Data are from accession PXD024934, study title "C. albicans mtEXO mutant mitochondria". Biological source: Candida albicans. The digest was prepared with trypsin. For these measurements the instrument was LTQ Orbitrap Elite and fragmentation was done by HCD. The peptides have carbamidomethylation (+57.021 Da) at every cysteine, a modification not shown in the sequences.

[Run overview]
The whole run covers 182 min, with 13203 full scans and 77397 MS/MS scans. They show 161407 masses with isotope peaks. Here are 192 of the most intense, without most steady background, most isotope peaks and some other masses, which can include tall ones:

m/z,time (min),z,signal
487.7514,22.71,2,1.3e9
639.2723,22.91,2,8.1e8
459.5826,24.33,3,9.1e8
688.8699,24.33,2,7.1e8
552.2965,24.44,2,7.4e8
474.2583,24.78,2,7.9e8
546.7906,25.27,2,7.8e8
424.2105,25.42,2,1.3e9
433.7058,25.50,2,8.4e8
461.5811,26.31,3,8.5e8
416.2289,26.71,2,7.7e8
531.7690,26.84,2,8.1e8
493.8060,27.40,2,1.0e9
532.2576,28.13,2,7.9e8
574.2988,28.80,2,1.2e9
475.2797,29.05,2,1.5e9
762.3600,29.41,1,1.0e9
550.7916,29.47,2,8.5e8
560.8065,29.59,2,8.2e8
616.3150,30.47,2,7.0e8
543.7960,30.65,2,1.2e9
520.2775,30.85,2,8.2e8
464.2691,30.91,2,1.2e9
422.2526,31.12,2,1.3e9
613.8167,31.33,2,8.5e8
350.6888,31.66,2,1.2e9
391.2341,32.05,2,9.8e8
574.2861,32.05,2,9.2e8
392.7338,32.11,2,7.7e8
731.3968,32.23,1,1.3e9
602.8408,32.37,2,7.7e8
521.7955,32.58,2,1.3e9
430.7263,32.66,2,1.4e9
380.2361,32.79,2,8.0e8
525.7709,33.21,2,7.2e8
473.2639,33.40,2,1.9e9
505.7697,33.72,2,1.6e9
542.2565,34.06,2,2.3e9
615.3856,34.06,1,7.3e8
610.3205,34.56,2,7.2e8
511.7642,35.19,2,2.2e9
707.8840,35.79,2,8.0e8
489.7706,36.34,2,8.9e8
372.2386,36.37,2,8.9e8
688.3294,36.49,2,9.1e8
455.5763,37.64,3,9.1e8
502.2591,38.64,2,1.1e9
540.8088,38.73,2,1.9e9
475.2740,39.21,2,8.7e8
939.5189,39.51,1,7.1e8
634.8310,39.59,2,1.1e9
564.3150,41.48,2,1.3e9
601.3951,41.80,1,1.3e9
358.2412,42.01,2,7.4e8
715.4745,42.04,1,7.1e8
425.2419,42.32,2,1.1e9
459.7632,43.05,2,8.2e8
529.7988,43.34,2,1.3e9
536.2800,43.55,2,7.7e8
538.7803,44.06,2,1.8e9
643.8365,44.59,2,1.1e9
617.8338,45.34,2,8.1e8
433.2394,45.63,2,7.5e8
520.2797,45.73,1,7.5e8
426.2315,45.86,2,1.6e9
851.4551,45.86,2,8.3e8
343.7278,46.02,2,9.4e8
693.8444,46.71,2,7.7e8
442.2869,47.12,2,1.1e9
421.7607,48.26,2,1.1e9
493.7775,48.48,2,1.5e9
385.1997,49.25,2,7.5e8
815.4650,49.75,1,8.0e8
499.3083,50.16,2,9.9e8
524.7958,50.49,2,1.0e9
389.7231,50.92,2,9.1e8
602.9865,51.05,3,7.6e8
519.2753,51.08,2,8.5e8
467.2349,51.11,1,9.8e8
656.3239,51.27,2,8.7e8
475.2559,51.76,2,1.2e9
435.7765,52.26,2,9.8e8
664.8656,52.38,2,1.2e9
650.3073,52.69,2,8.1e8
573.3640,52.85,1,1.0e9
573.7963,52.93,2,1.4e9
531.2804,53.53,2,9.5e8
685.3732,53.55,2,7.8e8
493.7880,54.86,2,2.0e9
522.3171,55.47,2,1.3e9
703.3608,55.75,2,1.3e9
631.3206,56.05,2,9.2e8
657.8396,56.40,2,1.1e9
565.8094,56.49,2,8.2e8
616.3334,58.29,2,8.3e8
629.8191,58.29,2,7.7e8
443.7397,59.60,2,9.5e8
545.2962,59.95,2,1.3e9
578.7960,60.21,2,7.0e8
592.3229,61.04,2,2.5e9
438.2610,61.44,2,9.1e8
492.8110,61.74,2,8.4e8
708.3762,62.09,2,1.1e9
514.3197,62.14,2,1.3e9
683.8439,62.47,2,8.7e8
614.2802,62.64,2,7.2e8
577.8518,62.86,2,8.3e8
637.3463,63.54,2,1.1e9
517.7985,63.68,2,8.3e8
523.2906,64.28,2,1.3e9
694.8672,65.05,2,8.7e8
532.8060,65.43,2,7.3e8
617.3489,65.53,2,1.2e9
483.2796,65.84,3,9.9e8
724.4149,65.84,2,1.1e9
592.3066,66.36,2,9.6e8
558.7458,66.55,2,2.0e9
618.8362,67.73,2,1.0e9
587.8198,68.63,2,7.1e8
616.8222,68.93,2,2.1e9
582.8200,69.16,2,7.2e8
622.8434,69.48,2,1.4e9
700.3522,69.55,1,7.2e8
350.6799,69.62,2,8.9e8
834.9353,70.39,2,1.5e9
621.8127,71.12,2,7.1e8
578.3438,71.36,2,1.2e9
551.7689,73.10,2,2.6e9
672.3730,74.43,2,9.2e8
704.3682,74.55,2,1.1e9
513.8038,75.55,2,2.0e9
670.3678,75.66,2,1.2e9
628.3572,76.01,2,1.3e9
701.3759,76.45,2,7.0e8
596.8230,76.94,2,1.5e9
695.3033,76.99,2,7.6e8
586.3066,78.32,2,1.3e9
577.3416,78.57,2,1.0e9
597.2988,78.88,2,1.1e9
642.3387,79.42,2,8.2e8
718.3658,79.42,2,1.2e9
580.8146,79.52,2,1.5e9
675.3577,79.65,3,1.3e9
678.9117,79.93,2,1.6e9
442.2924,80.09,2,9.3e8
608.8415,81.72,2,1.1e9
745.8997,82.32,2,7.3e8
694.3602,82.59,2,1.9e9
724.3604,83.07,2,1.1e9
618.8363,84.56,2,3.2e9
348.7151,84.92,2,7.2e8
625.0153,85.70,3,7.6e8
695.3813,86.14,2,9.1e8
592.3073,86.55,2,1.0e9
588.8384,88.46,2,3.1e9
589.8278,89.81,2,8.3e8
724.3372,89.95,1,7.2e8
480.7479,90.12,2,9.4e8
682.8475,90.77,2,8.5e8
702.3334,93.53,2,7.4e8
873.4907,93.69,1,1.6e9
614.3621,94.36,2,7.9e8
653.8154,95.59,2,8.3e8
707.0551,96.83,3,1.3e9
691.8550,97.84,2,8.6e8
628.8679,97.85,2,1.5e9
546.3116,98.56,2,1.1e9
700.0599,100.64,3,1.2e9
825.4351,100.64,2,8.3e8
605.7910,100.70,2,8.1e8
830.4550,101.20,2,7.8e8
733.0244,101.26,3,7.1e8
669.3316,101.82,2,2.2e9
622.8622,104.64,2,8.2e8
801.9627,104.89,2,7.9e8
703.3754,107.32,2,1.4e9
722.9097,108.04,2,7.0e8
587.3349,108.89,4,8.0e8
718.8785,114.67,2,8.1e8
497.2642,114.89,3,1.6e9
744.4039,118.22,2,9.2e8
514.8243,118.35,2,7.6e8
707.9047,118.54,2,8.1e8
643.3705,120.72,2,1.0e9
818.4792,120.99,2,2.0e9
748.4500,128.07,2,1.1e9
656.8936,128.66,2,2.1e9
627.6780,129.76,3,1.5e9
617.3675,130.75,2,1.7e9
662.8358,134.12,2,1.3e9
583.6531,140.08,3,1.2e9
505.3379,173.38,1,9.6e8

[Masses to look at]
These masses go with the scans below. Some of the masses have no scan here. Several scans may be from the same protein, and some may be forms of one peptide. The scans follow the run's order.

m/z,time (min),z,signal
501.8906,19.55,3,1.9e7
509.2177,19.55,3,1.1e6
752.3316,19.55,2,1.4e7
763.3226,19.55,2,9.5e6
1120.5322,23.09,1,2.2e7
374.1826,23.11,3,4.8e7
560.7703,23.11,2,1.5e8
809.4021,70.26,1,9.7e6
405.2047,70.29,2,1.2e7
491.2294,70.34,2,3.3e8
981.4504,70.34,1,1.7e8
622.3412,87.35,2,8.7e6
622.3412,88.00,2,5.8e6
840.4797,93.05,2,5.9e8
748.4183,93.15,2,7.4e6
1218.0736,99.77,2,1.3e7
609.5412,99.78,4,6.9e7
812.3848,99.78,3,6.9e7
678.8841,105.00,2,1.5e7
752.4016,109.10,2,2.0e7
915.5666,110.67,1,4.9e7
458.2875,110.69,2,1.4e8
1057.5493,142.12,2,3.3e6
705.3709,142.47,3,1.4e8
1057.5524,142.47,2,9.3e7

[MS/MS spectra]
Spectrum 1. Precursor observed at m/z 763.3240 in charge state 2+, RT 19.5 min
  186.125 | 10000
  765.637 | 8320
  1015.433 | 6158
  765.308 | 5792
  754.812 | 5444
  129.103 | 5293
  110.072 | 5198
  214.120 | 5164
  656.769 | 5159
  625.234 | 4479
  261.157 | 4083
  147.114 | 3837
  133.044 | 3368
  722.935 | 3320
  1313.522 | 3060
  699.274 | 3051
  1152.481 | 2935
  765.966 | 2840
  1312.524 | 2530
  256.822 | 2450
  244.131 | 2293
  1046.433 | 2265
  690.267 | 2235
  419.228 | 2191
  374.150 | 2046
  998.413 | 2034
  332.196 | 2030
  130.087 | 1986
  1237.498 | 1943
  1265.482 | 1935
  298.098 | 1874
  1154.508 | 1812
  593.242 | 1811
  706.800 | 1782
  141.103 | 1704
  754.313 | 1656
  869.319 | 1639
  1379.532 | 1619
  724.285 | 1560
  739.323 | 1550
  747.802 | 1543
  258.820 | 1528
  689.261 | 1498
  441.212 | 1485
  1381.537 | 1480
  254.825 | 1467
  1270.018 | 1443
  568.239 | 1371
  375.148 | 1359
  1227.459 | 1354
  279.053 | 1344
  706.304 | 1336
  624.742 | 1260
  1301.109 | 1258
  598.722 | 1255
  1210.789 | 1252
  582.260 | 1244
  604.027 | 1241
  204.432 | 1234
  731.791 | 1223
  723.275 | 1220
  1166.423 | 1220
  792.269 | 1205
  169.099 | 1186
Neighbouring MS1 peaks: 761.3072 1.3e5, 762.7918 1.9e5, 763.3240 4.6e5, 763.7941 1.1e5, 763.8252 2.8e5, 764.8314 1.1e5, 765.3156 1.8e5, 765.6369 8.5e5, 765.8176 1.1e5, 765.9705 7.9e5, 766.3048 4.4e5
Assigned peaks: 147.114 -> y(1) +K | 261.157 -> y(2) +N | 332.196 -> y(3) +A | 419.228 -> y(4) +S | 1015.433 -> y(10) | 1152.481 -> y(11) +H | 1312.524 -> y(12) +C | 656.769 -> y(12)^2 | 706.304 -> y(13)^2 +V | 214.120 -> b(2) +NV | 374.150 -> b(3) +C | 568.239 -> b(5) +HG | 792.269 -> b(7) +SD[+21.9819] | 1265.482 -> b(12) | 1379.532 -> b(13) +N | 690.267 -> b(13)^2 | 129.103 -> y(1)-H2O | 130.087 -> y(1)-NH3 | 244.131 -> y(2)-NH3 | 998.413 -> y(10)-NH3 | 624.742 -> b(12)-NH3^2 | 186.125 -> a(2) | 1237.498 -> a(12) | 754.313 -> prec-H2O^2 | 754.812 -> prec-NH3^2 | 298.098 -> int(CH) | 110.072 -> immonium H | 133.044 -> immonium C(cam) | 706.800 -> y(13)^2+i | 1313.522 -> y(12)+i
Candidates:
  NVCHGSDSVESANK plus a sodium ion in place of a proton (+21.982 Da), site not determined	very likely, 90%

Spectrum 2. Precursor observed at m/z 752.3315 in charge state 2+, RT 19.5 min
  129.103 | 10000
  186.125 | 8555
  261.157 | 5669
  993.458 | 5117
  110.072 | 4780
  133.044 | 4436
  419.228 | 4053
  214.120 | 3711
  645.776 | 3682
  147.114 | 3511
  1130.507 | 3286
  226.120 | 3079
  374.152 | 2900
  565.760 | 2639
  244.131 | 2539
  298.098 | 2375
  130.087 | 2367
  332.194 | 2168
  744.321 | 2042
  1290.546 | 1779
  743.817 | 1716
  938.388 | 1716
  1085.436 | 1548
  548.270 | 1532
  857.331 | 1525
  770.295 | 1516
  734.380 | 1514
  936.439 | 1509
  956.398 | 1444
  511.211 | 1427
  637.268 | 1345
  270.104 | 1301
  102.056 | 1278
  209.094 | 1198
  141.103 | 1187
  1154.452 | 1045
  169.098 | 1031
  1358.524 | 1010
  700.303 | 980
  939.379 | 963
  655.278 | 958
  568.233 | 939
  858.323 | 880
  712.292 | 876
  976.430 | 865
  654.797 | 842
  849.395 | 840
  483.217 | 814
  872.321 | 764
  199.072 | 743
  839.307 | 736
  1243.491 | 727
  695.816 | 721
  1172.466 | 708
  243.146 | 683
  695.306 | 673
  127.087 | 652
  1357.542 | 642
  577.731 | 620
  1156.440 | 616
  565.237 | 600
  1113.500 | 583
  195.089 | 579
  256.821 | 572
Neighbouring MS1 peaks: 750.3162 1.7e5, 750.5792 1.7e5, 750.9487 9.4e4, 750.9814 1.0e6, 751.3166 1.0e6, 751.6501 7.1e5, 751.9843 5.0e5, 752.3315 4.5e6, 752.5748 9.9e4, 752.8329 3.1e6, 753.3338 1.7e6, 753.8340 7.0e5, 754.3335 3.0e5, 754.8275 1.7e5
Relative to scan 1, this peptide measures about 21.98 Da lighter. Recurring here: scan 1's b(2), b(3), b(5), y(1), y(2), y(3) and y(4). Moved by the same mass: scan 1's b(7) to 770.295, b(12) to 1243.491, b(13) to 1357.542, y(10) to 993.458, y(11) to 1130.507.
Assigned peaks: 147.114 -> y(1) +K | 261.157 -> y(2) +N | 332.194 -> y(3) +A | 419.228 -> y(4) +S | 548.270 -> y(5) +E | 734.380 -> y(7) +SV | 849.395 -> y(8) +D | 936.439 -> y(9) +S | 993.458 -> y(10) +G | 1130.507 -> y(11) +H | 565.760 -> y(11)^2 | 1290.546 -> y(12) +C | 645.776 -> y(12)^2 | 695.306 -> y(13)^2 +V | 214.120 -> b(2) +NV | 374.152 -> b(3) +C | 511.211 -> b(4) +H | 568.233 -> b(5) +G | 770.295 -> b(7) +SD | 857.331 -> b(8) +S | 956.398 -> b(9) +V | 1085.436 -> b(10) +E | 1172.466 -> b(11) +S | 1243.491 -> b(12) +A | 1357.542 -> b(13) +N | 129.103 -> y(1)-H2O | 130.087 -> y(1)-NH3 | 243.146 -> y(2)-H2O | 244.131 -> y(2)-NH3 | 976.430 -> y(10)-NH3 | 1113.500 -> y(11)-NH3 | 637.268 -> y(12)-NH3^2 | 839.307 -> b(8)-H2O | 938.388 -> b(9)-H2O | 939.379 -> b(9)-NH3 | 1154.452 -> b(11)-H2O | 577.731 -> b(11)-H2O^2 | 186.125 -> a(2) | 483.217 -> a(4) | 743.817 -> prec-NH3^2 | 195.089 -> int(HG) | 270.104 -> int(CH-CO) | 298.098 -> int(CH) | 102.056 -> immonium E | 110.072 -> immonium H | 133.044 -> immonium C(cam) | 744.321 -> prec-NH3^2+i
Candidates:
  NVCHGSDSVESANK	near certain, 99%

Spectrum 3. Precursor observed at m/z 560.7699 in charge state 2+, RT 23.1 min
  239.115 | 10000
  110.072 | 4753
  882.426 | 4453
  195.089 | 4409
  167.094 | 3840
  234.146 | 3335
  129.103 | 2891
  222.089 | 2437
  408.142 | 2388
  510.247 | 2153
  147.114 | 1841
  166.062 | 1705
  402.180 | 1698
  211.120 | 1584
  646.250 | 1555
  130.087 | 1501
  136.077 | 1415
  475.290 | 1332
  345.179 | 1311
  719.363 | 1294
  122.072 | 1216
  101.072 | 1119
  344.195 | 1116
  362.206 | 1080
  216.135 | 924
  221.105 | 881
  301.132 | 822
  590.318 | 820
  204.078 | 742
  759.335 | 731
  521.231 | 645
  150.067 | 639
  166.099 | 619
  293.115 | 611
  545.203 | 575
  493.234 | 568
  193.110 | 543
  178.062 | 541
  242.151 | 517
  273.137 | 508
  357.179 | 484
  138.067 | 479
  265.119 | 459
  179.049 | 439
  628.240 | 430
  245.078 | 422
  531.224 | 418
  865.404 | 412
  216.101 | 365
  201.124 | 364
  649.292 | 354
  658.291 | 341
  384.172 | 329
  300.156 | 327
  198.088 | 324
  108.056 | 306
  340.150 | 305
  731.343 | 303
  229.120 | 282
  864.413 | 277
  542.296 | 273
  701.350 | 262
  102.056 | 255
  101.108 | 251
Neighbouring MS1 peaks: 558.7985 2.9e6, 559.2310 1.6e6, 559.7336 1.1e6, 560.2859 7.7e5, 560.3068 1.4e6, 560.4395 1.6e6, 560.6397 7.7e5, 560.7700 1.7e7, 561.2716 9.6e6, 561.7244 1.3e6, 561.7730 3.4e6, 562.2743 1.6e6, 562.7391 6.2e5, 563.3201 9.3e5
Assigned peaks: 147.114 -> y(1) +K | 234.146 -> y(2) +S | 362.206 -> y(3) +Q | 475.290 -> y(4) +L | 590.318 -> y(5) +D | 719.363 -> y(6) +E | 882.426 -> y(7) +Y | 510.247 -> y(8)^2 +H | 239.115 -> b(2) +TH | 402.180 -> b(3) +Y | 531.224 -> b(4) +E | 646.250 -> b(5) +D | 759.335 -> b(6) +L | 129.103 -> y(1)-H2O | 130.087 -> y(1)-NH3 | 216.135 -> y(2)-H2O | 344.195 -> y(3)-H2O | 345.179 -> y(3)-NH3 | 701.350 -> y(6)-H2O | 864.413 -> y(7)-H2O | 865.404 -> y(7)-NH3 | 221.105 -> b(2)-H2O | 384.172 -> b(3)-H2O | 628.240 -> b(5)-H2O | 211.120 -> a(2) | 731.343 -> a(6) | 198.088 -> int(QS-H2O) | 201.124 -> int(DL-CO) | 216.101 -> int(QS) | 229.120 -> int(DL) | 242.151 -> int(LQ) | 245.078 -> int(ED) | 265.119 -> int(YE-CO) | 273.137 -> int(HY-CO) | 293.115 -> int(YE) | 301.132 -> int(HY) | 357.179 -> int(DLQ) | 408.142 -> int(YED) | 521.231 -> int(YEDL) | 545.203 -> int(HYED) | 101.072 -> immonium Q | 101.108 -> immonium K | 102.056 -> immonium E | 110.072 -> immonium H | 136.077 -> immonium Y
Candidates:
  THYEDLQSK	near certain, 99%

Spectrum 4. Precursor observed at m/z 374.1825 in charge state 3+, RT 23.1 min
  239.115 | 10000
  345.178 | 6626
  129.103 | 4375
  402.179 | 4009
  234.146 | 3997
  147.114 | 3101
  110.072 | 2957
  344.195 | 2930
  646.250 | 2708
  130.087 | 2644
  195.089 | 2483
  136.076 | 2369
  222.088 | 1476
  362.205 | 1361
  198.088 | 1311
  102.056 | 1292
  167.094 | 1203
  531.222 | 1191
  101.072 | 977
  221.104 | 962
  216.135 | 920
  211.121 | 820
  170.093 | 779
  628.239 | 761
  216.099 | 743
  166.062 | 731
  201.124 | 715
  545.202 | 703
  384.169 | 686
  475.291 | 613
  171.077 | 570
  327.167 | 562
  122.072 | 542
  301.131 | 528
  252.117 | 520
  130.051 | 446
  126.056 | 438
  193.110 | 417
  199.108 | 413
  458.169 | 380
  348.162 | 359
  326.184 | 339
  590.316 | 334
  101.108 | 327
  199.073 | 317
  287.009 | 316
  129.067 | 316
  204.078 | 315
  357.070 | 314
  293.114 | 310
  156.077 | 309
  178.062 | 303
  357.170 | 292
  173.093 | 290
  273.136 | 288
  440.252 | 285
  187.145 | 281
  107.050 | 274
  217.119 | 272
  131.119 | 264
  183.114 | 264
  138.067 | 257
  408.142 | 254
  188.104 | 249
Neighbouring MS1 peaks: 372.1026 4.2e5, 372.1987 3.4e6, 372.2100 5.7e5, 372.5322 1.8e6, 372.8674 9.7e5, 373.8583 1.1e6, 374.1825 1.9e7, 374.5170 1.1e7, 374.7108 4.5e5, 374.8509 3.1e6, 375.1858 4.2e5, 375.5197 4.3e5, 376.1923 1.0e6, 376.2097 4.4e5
Same neutral mass as scan 3, in a different charge state and at about the same time. The peaks in common include that scan's b(3), b(4), b(5), y(1), y(2), y(3), y(4) and y(5).
Assigned peaks: 147.114 -> y(1) +K | 234.146 -> y(2) +S | 362.205 -> y(3) +Q | 475.291 -> y(4) +L | 590.316 -> y(5) +D | 239.115 -> b(2) +TH | 402.179 -> b(3) +Y | 531.222 -> b(4) +E | 646.250 -> b(5) +D | 129.103 -> y(1)-H2O | 130.087 -> y(1)-NH3 | 216.135 -> y(2)-H2O | 217.119 -> y(2)-NH3 | 344.195 -> y(3)-H2O | 345.178 -> y(3)-NH3 | 173.093 -> y(3)-NH3^2 | 221.104 -> b(2)-H2O | 384.169 -> b(3)-H2O | 628.239 -> b(5)-H2O | 211.121 -> a(2) | 188.104 -> int(QS-CO) | 198.088 -> int(QS-H2O) | 216.099 -> int(QS) | 273.136 -> int(HY-CO) | 293.114 -> int(YE) | 301.131 -> int(HY) | 408.142 -> int(YED) | 545.202 -> int(HYED) | 101.072 -> immonium Q | 101.108 -> immonium K | 102.056 -> immonium E | 110.072 -> immonium H | 136.076 -> immonium Y
Candidates:
  THYEDLQSK	near certain, 99%

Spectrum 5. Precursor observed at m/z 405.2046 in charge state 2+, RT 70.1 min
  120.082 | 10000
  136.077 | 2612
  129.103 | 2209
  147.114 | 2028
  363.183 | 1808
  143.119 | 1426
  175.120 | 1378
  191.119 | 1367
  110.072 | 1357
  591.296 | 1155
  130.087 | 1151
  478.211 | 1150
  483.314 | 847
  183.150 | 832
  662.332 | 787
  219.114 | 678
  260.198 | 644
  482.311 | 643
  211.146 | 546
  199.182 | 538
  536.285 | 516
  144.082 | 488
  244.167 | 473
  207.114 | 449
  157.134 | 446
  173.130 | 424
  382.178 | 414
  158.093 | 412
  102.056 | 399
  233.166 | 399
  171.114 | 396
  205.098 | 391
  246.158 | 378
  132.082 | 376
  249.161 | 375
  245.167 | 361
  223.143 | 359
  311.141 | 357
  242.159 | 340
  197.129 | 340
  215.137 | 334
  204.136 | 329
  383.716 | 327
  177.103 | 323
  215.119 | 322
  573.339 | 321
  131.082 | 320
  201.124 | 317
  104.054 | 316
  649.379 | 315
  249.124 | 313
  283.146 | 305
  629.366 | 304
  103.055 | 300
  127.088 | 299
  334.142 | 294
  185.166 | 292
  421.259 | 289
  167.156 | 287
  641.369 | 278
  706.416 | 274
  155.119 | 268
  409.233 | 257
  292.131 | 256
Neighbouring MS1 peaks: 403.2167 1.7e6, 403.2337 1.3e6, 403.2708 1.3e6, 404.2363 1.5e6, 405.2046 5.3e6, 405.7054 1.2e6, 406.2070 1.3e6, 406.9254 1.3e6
Assigned peaks: 175.120 -> y(1) +R | 363.183 -> y(3) +MG | 478.211 -> y(4) +D | 591.296 -> y(5) +I | 662.332 -> y(6) +A | 219.114 -> b(2) +FA | 158.093 -> y(1)-NH3 | 191.119 -> a(2) | 104.054 -> immonium M | 120.082 -> immonium F
Candidates:
  FAIDMGR	near certain, 98%

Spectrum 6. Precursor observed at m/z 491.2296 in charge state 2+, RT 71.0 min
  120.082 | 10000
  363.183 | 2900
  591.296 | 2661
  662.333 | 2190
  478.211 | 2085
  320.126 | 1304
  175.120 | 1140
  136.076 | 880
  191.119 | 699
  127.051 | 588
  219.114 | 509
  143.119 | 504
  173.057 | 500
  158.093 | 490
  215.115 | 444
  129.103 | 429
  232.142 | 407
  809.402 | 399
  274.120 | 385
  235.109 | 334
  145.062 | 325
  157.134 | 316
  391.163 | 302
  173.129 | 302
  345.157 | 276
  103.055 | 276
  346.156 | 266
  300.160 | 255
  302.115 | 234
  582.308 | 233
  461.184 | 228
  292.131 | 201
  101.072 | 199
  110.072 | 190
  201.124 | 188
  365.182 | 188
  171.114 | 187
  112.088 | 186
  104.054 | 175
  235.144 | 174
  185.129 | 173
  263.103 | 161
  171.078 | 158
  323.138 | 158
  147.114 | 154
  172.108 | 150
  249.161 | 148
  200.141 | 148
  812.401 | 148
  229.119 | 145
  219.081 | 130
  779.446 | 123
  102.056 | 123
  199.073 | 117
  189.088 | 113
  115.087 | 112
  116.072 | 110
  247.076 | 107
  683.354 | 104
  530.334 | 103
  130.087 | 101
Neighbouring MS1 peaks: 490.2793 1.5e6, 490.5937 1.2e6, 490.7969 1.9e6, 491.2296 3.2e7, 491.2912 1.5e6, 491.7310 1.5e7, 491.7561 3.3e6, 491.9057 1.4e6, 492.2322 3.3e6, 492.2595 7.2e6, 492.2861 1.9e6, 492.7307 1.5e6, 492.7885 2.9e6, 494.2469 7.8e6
Relative to scan 5, this peptide measures about 172.05 Da heavier. Shared peaks include scan 5's y(1), y(3), y(4), y(5) and y(6). Shifted by that mass: scan 5's b(2) to 391.163 (b(4) here).
Assigned peaks: 175.120 -> y(1) +R | 232.142 -> y(2) +G | 363.183 -> y(3) +M | 478.211 -> y(4) +D | 591.296 -> y(5) +I | 662.333 -> y(6) +A | 809.402 -> y(7) +F | 173.057 -> b(2) +GD | 320.126 -> b(3) +F | 391.163 -> b(4) +A | 158.093 -> y(1)-NH3 | 215.115 -> y(2)-NH3 | 346.156 -> y(3)-NH3 | 461.184 -> y(4)-NH3 | 302.115 -> b(3)-H2O | 145.062 -> a(2) | 292.131 -> a(3) | 157.134 -> int(AI-CO) | 185.129 -> int(AI) | 191.119 -> int(FA-CO) | 201.124 -> int(ID-CO) | 219.081 -> int(DM-CO) | 219.114 -> int(FA) | 229.119 -> int(ID) | 235.109 -> int(DF-CO) | 247.076 -> int(DM) | 263.103 -> int(DF) | 104.054 -> immonium M | 112.088 -> immonium R-NH3 | 120.082 -> immonium F
Candidates:
  GDFAIDMGR	near certain, 99%

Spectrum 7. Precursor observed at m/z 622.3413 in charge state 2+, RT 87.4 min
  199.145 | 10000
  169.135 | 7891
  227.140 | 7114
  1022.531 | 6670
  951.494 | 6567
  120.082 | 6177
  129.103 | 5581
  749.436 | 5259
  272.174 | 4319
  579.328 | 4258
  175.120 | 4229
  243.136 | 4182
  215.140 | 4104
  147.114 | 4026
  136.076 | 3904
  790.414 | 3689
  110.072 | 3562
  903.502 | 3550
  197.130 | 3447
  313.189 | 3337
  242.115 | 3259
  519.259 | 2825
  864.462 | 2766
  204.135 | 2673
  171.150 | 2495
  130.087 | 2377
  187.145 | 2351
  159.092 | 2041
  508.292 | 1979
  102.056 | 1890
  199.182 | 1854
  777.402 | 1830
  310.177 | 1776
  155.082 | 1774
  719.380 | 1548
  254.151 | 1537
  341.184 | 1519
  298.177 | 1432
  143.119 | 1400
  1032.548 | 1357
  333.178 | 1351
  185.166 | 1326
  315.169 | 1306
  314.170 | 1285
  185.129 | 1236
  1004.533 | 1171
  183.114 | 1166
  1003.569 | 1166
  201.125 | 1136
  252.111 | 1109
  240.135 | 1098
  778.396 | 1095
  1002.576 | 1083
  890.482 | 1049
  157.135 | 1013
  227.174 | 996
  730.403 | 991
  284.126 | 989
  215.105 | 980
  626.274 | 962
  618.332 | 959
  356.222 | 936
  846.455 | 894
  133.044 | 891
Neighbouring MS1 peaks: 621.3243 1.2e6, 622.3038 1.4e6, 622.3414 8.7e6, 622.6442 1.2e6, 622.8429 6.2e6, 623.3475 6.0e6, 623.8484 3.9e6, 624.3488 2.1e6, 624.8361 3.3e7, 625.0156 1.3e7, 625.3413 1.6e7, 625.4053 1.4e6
Assigned peaks: 147.114 -> y(1) +K | 204.135 -> y(2) +G | 333.178 -> y(3) +E | 519.259 -> y(4) +W | 618.332 -> y(5) +V | 719.380 -> y(6) +T | 790.414 -> y(7) +A | 903.502 -> y(8) +L | 1002.576 -> y(9) +V | 242.115 -> b(3) +SGP | 341.184 -> b(4) +V | 129.103 -> y(1)-H2O | 130.087 -> y(1)-NH3 | 315.169 -> y(3)-H2O | 1022.531 -> b(10)-H2O | 313.189 -> a(4) | 254.151 -> int(GPV) | 102.056 -> immonium E | 159.092 -> immonium W
Candidates:
  SGPVLATVWEGK	near certain, 99%

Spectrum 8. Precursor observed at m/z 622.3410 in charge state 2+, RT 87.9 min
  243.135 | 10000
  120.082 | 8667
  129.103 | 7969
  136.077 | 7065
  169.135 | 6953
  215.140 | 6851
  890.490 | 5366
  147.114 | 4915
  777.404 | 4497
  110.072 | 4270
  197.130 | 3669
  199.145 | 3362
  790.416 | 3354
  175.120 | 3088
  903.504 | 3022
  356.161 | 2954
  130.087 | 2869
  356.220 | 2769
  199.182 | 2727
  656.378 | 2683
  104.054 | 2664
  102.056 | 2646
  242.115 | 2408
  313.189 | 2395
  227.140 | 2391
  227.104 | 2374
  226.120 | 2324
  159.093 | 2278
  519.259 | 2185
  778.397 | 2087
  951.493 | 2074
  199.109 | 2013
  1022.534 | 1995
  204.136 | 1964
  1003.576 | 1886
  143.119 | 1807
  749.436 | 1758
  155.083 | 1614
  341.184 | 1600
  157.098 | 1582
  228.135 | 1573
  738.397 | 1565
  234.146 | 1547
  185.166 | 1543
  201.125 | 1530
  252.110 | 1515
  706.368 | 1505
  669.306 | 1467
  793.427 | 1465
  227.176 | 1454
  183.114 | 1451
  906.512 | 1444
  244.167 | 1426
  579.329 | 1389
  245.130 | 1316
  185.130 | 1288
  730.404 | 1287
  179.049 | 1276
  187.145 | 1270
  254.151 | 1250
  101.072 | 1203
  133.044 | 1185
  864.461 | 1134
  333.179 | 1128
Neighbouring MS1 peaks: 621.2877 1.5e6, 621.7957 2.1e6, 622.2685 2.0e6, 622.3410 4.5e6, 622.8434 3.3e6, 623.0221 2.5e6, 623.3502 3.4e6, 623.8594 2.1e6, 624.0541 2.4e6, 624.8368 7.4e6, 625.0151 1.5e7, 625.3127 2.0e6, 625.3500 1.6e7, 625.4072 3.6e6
The same precursor as scan 7. The peaks in common include scan 7's b(3), b(4), y(1), y(2), y(3), y(4), y(7) and y(8).
Assigned peaks: 147.114 -> y(1) +K | 204.136 -> y(2) +G | 333.179 -> y(3) +E | 519.259 -> y(4) +W | 790.416 -> y(7) +ATV | 903.504 -> y(8) +L | 242.115 -> b(3) +SGP | 341.184 -> b(4) +V | 129.103 -> y(1)-H2O | 130.087 -> y(1)-NH3 | 1022.534 -> b(10)-H2O | 313.189 -> a(4) | 102.056 -> immonium E | 159.093 -> immonium W
Candidates:
  SGPVLATVWEGK	near certain, 99%

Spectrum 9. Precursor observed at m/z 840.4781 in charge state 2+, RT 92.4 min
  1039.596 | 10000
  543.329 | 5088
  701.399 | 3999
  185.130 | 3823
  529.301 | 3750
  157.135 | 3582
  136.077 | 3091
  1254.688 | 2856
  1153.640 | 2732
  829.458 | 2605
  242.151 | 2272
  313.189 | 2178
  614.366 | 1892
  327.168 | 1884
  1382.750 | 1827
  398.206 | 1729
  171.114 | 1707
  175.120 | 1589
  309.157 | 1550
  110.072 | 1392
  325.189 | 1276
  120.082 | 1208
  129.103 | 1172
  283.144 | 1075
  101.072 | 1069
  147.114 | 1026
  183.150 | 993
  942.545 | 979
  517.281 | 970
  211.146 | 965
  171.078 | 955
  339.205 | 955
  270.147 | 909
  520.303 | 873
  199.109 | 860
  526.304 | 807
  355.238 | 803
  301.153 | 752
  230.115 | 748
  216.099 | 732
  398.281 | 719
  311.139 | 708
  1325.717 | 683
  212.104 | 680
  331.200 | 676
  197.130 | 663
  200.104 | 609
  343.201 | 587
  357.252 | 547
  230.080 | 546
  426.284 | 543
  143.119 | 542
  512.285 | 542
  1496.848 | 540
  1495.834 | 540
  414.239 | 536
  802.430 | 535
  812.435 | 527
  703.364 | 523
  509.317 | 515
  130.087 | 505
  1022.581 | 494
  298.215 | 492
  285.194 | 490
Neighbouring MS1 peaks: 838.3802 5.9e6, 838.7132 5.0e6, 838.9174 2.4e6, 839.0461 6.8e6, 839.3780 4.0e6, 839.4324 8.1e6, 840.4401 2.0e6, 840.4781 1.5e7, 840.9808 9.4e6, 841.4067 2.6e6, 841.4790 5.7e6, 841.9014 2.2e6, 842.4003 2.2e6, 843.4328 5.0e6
Assigned peaks: 175.120 -> y(1) +R | 543.329 -> y(5) | 614.366 -> y(6) +A | 701.399 -> y(7) +S | 829.458 -> y(8) +Q | 942.545 -> y(9) +L | 1039.596 -> y(10) +P | 520.303 -> y(10)^2 | 1153.640 -> y(11) +N | 1254.688 -> y(12) +T | 1325.717 -> y(13) +A | 1382.750 -> y(14) +G | 1495.834 -> y(15) +L | 185.130 -> b(2) +AI | 298.215 -> b(3) +L | 355.238 -> b(4) +G | 526.304 -> y(5)-NH3 | 812.435 -> y(8)-NH3 | 509.317 -> b(6)-H2O | 157.135 -> a(2) | 143.119 -> int(LG-CO) | 171.114 -> int(LG) | 183.150 -> int(PL-CO) | 211.146 -> int(PL) | 212.104 -> int(NP) | 216.099 -> int(TN) | 230.115 -> int(GAT) | 242.151 -> int(LQ) | 325.189 -> int(NPL) | 327.168 -> int(APGT) | 339.205 -> int(PLQ) | 343.201 -> int(LGAT) | 101.072 -> immonium Q | 1496.848 -> y(15)+i
Candidates:
  AILGATNPLQSAPGTIR	near certain, 99%

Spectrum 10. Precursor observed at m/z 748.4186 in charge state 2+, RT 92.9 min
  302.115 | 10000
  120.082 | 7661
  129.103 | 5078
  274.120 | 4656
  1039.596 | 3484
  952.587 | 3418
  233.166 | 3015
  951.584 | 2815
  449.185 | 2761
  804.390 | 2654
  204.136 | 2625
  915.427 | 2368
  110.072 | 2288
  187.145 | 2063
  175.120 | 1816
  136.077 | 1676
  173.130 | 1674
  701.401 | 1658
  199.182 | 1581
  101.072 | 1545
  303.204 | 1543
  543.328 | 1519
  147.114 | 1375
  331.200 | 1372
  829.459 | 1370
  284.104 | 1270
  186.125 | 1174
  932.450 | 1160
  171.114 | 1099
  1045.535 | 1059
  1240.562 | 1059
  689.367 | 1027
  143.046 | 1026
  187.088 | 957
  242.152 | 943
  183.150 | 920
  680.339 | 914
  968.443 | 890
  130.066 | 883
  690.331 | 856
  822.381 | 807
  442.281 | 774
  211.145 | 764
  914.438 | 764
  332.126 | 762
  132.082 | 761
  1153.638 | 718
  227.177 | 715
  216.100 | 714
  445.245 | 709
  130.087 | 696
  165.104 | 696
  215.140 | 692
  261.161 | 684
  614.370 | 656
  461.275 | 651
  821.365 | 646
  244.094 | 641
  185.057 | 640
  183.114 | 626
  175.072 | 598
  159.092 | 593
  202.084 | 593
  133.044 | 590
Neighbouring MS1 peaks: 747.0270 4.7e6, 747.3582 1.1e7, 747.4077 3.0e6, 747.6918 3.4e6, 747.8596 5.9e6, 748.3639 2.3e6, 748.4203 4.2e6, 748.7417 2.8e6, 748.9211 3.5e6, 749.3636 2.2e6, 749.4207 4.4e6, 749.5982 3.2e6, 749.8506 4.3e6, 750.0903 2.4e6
Compared with scan 9, this peptide measures about 184.12 Da lighter. The peaks in common include that scan's y(1), y(5), y(6), y(7), y(8), y(10) and y(11). Shifted by that mass: that scan's b(4) to 171.114 (b(2) here).
Assigned peaks: 175.120 -> y(1) +R | 543.328 -> y(5) | 614.370 -> y(6) +A | 701.401 -> y(7) +S | 829.459 -> y(8) +Q | 1039.596 -> y(10) +PL | 1153.638 -> y(11) +N | 171.114 -> b(2) +LG | 242.152 -> b(3) +A | 101.072 -> immonium Q
Candidates:
  LGATNPLQSAPGTIR	very likely, 90%

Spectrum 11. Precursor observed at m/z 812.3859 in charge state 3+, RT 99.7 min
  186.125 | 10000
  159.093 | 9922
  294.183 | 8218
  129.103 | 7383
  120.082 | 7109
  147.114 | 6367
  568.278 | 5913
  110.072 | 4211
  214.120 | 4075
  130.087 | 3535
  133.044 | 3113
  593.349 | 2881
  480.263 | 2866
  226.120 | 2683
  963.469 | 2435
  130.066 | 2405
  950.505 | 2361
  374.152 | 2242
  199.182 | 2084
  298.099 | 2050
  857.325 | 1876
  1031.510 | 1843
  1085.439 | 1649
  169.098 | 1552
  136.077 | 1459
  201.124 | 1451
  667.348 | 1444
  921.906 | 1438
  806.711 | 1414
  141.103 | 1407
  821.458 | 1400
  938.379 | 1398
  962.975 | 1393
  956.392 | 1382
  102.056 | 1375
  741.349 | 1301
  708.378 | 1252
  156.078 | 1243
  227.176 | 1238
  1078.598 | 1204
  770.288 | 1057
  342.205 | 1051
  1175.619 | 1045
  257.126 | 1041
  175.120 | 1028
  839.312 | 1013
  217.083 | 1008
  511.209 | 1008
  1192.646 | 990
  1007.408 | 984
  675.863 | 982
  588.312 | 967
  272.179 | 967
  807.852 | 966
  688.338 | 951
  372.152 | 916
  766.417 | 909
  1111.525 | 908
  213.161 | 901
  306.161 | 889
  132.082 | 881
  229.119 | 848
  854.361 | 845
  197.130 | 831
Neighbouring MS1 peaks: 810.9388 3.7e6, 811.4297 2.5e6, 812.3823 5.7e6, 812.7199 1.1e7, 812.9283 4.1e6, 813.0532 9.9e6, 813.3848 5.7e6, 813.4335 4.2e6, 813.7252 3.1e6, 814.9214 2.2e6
Relative to scan 2, this peptide measures about 931.49 Da heavier. The peaks in common include that scan's b(2), b(3), b(4), b(7), b(8), b(9), b(10) and y(1). Shifted by that mass, divided by the ion's charge: scan 2's y(2) to 1192.646 (y(9) here), y(11)^2 to 1031.510 (y(18)^2 here), y(12)^2 to 1111.525 (y(19)^2 here).
Assigned peaks: 147.114 -> y(1) +K | 294.183 -> y(2) +F | 480.263 -> y(3) +W | 593.349 -> y(4) +L | 708.378 -> y(5) +D | 821.458 -> y(6) +I | 950.505 -> y(7) +E | 1078.598 -> y(8) +K | 1192.646 -> y(9) +N | 675.863 -> y(11)^2 +SA | 962.975 -> y(17)^2 | 1031.510 -> y(18)^2 +H | 1111.525 -> y(19)^2 +C | 741.349 -> y(19)^3 | 214.120 -> b(2) +NV | 374.152 -> b(3) +C | 511.209 -> b(4) +H | 770.288 -> b(7) +GSD | 857.325 -> b(8) +S | 956.392 -> b(9) +V | 1085.439 -> b(10) +E | 807.852 -> b(15)^2 | 921.906 -> b(17)^2 +ID | 129.103 -> y(1)-H2O | 130.087 -> y(1)-NH3 | 1175.619 -> y(9)-NH3 | 588.312 -> y(9)-NH3^2 | 667.348 -> y(11)-NH3^2 | 839.312 -> b(8)-H2O | 938.379 -> b(9)-H2O | 186.125 -> a(2) | 806.711 -> prec-NH3^3 | 201.124 -> int(VE-CO) | 217.083 -> int(ES) | 229.119 -> int(VE) | 298.099 -> int(CH) | 342.205 -> int(IDL) | 102.056 -> immonium E | 110.072 -> immonium H | 120.082 -> immonium F | 133.044 -> immonium C(cam) | 159.093 -> immonium W | 963.469 -> y(17)^2+i
Candidates:
  NVCHGSDSVESANKEIDLWFK	near certain, 99%

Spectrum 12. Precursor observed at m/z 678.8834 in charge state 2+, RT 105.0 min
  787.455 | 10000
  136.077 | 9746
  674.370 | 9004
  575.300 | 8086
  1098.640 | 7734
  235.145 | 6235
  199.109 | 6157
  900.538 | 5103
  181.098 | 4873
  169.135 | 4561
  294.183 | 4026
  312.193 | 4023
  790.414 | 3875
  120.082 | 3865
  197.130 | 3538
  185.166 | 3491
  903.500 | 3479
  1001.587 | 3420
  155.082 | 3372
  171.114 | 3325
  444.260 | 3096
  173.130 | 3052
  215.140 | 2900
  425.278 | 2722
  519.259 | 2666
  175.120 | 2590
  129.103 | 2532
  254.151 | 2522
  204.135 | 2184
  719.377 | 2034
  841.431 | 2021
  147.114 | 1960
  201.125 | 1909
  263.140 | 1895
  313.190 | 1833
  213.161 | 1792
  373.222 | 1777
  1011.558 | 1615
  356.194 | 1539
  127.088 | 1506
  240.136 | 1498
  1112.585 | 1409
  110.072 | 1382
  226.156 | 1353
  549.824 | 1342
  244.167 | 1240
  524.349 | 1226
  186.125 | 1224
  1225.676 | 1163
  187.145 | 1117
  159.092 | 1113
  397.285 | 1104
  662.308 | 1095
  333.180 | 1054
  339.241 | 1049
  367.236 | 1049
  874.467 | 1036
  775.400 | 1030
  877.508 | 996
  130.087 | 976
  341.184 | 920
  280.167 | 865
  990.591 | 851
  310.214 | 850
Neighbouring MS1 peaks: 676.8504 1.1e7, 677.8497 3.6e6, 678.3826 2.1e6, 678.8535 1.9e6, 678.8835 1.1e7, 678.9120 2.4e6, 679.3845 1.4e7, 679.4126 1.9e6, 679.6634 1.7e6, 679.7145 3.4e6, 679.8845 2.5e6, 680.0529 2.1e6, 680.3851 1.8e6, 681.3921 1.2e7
Against scan 7, this peptide measures about 113.08 Da heavier. Shared peaks include that scan's y(1), y(2), y(3), y(4), y(6), y(7) and y(8).
Assigned peaks: 147.114 -> y(1) +K | 204.135 -> y(2) +G | 333.180 -> y(3) +E | 519.259 -> y(4) +W | 719.377 -> y(6) +TV | 790.414 -> y(7) +A | 903.500 -> y(8) +L | 201.125 -> b(2) +LS | 129.103 -> y(1)-H2O | 130.087 -> y(1)-NH3 | 186.125 -> y(2)-H2O | 1225.676 -> y(12)-H2O | 240.136 -> b(3)-H2O | 173.130 -> a(2) | 159.092 -> immonium W
Candidates:
  LSGPVLATVWEGK	near certain, 99%

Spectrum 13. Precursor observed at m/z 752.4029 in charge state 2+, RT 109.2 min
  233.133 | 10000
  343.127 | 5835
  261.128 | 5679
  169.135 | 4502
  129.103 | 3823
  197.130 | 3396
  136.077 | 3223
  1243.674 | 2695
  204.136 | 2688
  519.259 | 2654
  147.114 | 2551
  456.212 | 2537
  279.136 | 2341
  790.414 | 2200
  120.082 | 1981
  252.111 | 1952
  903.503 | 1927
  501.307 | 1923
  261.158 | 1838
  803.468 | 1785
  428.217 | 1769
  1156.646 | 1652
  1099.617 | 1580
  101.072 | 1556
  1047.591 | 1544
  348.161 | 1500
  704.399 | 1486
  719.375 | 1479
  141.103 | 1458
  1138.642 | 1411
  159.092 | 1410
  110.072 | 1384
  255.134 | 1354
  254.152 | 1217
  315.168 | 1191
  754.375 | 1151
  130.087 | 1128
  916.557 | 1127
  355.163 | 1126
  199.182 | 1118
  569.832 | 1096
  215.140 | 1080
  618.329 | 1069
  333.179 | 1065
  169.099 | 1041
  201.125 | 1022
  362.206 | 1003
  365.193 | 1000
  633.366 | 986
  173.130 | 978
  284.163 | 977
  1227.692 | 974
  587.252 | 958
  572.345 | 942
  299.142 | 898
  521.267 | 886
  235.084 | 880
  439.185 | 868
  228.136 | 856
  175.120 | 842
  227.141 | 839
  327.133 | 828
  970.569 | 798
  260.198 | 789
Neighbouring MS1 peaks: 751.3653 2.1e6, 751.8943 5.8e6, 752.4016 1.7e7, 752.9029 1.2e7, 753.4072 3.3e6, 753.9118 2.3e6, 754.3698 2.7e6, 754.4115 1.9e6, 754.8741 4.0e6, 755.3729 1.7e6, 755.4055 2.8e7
Relative to scan 12, the neutral mass is about 147.04 Da heavier. The peaks in common include that scan's y(1), y(2), y(3), y(4), y(6), y(7) and y(8). Shifted by that mass: that scan's b(2) to 348.161 (b(3) here).
Assigned peaks: 147.114 -> y(1) +K | 204.136 -> y(2) +G | 333.179 -> y(3) +E | 519.259 -> y(4) +W | 618.329 -> y(5) +V | 719.375 -> y(6) +T | 790.414 -> y(7) +A | 903.503 -> y(8) +L | 1099.617 -> y(10) +PV | 1156.646 -> y(11) +G | 1243.674 -> y(12) +S | 261.128 -> b(2) +M[+15.9949]L | 348.161 -> b(3) +S | 129.103 -> y(1)-H2O | 130.087 -> y(1)-NH3 | 315.168 -> y(3)-H2O | 1138.642 -> y(11)-H2O | 197.130 -> b(2)-CH4SO | 284.163 -> b(3)-CH4SO | 233.133 -> a(2) | 254.152 -> int(GPV) | 159.092 -> immonium W
Candidates:
  M[+15.9949]LSGPVLATVWEGK	near certain, 99%

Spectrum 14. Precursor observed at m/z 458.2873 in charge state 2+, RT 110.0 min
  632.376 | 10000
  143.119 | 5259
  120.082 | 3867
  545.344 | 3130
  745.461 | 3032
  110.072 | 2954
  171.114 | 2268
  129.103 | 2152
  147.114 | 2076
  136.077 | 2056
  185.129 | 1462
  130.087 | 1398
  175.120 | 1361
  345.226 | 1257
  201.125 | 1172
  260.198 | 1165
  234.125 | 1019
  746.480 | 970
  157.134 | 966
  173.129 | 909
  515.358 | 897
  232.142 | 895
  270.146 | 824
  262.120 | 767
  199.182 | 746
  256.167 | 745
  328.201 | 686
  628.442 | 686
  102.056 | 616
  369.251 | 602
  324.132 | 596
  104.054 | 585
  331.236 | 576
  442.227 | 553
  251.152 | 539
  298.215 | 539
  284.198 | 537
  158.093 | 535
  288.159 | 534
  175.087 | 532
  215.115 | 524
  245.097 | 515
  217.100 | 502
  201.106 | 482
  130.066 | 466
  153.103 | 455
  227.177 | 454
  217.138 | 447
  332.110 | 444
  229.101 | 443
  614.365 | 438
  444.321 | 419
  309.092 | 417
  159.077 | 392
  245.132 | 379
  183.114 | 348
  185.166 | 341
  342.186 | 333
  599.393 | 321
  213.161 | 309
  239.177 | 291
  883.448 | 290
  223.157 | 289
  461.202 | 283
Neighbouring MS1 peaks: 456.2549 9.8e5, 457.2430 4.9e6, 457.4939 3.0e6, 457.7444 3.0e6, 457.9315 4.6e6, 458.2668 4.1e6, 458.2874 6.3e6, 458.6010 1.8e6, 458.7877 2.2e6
Assigned peaks: 175.120 -> y(1) +R | 232.142 -> y(2) +G | 345.226 -> y(3) +L | 545.344 -> y(5) +SI | 632.376 -> y(6) +S | 745.461 -> y(7) +I | 171.114 -> b(2) +GL | 284.198 -> b(3) +I | 158.093 -> y(1)-NH3 | 215.115 -> y(2)-NH3 | 328.201 -> y(3)-NH3 | 614.365 -> y(6)-H2O | 153.103 -> b(2)-H2O | 143.119 -> a(2) | 173.129 -> int(IS-CO) | 183.114 -> int(IS-H2O) | 199.182 -> int(LI-CO) | 201.125 -> int(IS) | 227.177 -> int(LI) | 270.146 -> int(ISS-H2O) | 288.159 -> int(ISS)
Candidates:
  GLISSILGR	near certain, 99%

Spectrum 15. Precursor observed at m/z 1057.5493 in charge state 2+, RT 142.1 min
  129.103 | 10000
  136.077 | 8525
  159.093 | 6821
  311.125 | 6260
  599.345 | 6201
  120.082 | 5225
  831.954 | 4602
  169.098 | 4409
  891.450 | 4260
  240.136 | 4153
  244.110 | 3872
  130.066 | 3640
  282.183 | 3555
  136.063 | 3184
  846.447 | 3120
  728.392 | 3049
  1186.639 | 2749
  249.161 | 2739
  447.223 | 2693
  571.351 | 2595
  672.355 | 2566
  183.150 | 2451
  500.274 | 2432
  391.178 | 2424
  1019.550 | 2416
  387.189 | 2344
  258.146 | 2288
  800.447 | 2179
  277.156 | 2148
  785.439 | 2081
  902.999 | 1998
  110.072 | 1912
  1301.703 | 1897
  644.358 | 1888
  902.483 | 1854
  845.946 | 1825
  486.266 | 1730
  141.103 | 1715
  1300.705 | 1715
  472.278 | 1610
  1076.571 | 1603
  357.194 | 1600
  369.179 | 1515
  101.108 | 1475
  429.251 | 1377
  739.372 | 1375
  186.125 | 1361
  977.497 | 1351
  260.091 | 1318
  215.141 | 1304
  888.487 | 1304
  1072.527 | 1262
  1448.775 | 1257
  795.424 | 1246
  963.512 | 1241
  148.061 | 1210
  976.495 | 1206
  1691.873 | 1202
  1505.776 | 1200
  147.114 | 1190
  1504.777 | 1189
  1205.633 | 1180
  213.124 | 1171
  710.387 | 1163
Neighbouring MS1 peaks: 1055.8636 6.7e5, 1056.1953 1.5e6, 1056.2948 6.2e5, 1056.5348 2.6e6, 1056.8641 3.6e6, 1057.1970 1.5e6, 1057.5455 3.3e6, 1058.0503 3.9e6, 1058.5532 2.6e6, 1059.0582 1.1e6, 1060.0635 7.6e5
Assigned peaks: 148.061 -> y(1) +E | 311.125 -> y(2) +Y | 258.146 -> b(2) +KE | 387.189 -> b(3) +E | 500.274 -> b(4) +L | 599.345 -> b(5) +V | 728.392 -> b(6) +E | 891.450 -> b(7) +Y | 1019.550 -> b(8) +K | 1300.705 -> b(11) +PAL | 845.946 -> b(14)^2 +FGW | 902.483 -> b(15)^2 +I | 1205.633 -> y(10)-H2O | 240.136 -> b(2)-H2O | 369.179 -> b(3)-H2O | 101.108 -> a(1) | 472.278 -> a(4) | 571.351 -> a(5) | 141.103 -> int(PA-CO) | 169.098 -> int(PA) | 244.110 -> int(GW) | 249.161 -> int(IY-CO) | 277.156 -> int(IY) | 282.183 -> int(PAL) | 357.194 -> int(GWI) | 391.178 -> int(FGW) | 429.251 -> int(PALF) | 672.355 -> int(PALFGW) | 120.082 -> immonium F | 136.077 -> immonium Y | 159.093 -> immonium W | 846.447 -> b(14)^2+i | 1301.703 -> b(11)+i
Candidates:
  KEELVEYKPALFGWIYE	near certain, 99%

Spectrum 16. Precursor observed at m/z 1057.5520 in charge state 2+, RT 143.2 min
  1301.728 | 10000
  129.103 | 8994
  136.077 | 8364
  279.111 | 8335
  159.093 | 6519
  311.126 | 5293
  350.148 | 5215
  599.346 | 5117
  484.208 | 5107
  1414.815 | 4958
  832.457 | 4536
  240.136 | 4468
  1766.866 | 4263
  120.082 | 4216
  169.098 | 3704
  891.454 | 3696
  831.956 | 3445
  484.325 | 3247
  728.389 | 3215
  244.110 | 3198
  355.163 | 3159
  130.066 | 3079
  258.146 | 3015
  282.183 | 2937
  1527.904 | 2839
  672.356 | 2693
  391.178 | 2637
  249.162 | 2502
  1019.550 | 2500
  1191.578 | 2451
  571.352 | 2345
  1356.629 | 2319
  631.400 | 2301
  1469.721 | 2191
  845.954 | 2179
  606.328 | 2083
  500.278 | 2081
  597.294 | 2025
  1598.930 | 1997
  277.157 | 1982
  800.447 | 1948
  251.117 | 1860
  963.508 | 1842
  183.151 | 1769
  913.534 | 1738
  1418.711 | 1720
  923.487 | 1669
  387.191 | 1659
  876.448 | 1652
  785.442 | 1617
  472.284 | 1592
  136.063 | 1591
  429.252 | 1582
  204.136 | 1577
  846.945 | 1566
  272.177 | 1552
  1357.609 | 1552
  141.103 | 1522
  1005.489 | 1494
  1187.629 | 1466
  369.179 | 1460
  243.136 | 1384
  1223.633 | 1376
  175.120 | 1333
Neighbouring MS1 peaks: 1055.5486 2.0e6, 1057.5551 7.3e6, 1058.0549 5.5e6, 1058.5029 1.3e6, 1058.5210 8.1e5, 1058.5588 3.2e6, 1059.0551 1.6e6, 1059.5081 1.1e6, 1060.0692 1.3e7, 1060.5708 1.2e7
The same precursor as scan 15. The peaks in common include scan 15's b(3), b(4), b(5), b(6), b(7), b(8), b(14)^2 and y(2).
Assigned peaks: 311.126 -> y(2) +YE | 258.146 -> b(2) +KE | 387.191 -> b(3) +E | 500.278 -> b(4) +L | 599.346 -> b(5) +V | 728.389 -> b(6) +E | 891.454 -> b(7) +Y | 1019.550 -> b(8) +K | 1187.629 -> b(10) +PA | 845.954 -> b(14)^2 | 240.136 -> b(2)-H2O | 369.179 -> b(3)-H2O | 472.284 -> a(4) | 571.352 -> a(5) | 282.183 -> int(PAL) | 391.178 -> int(FGW) | 429.252 -> int(PALF) | 672.356 -> int(PALFGW) | 120.082 -> immonium F | 136.077 -> immonium Y | 159.093 -> immonium W
Candidates:
  KEELVEYKPALFGWIYE	near certain, 99%

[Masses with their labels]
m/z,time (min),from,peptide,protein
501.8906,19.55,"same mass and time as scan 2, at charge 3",NVCHGSDSVESANK,YNK1
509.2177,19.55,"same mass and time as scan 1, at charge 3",NVCHGSDSVESANK with a sodium ion in place of a proton (+21.982 Da); the site is not settled,YNK1
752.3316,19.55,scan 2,NVCHGSDSVESANK,YNK1
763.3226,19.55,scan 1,"NVCHGSDSVESANK plus a sodium ion in place of a proton (+21.982 Da), site not determined",YNK1
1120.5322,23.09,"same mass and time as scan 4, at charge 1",THYEDLQSK,YNK1
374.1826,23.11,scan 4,THYEDLQSK,YNK1
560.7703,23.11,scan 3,THYEDLQSK,YNK1
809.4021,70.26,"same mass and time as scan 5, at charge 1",FAIDMGR,YNK1
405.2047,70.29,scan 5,FAIDMGR,YNK1
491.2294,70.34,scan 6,GDFAIDMGR,YNK1
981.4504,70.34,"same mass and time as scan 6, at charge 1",GDFAIDMGR,YNK1
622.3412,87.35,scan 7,SGPVLATVWEGK,YNK1
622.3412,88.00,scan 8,SGPVLATVWEGK,YNK1
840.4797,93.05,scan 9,AILGATNPLQSAPGTIR,YNK1
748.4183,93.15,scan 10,LGATNPLQSAPGTIR,YNK1
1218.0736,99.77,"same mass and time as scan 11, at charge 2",NVCHGSDSVESANKEIDLWFK,YNK1
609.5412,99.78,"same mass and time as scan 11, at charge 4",NVCHGSDSVESANKEIDLWFK,YNK1
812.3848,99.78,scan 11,NVCHGSDSVESANKEIDLWFK,YNK1
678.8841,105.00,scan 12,LSGPVLATVWEGK,YNK1
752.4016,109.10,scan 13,M[+15.9949]LSGPVLATVWEGK,YNK1
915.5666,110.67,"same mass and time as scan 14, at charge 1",GLISSILGR,YNK1
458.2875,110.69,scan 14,GLISSILGR,YNK1
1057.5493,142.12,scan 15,KEELVEYKPALFGWIYE,YNK1
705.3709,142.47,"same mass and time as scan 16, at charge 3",KEELVEYKPALFGWIYE,YNK1
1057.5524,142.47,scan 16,KEELVEYKPALFGWIYE,YNK1

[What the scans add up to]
- Scans 1, 2, 3, 4, 5, 6, 7, 8, 9, 10, 11, 12, 13, 14, 15 and 16: 12 peptides of Nucleoside diphosphate kinase (YNK1, Q5AG68). These scans cover residues 18-26, 49-57, 67-80 and 88-151 of its 151 residues.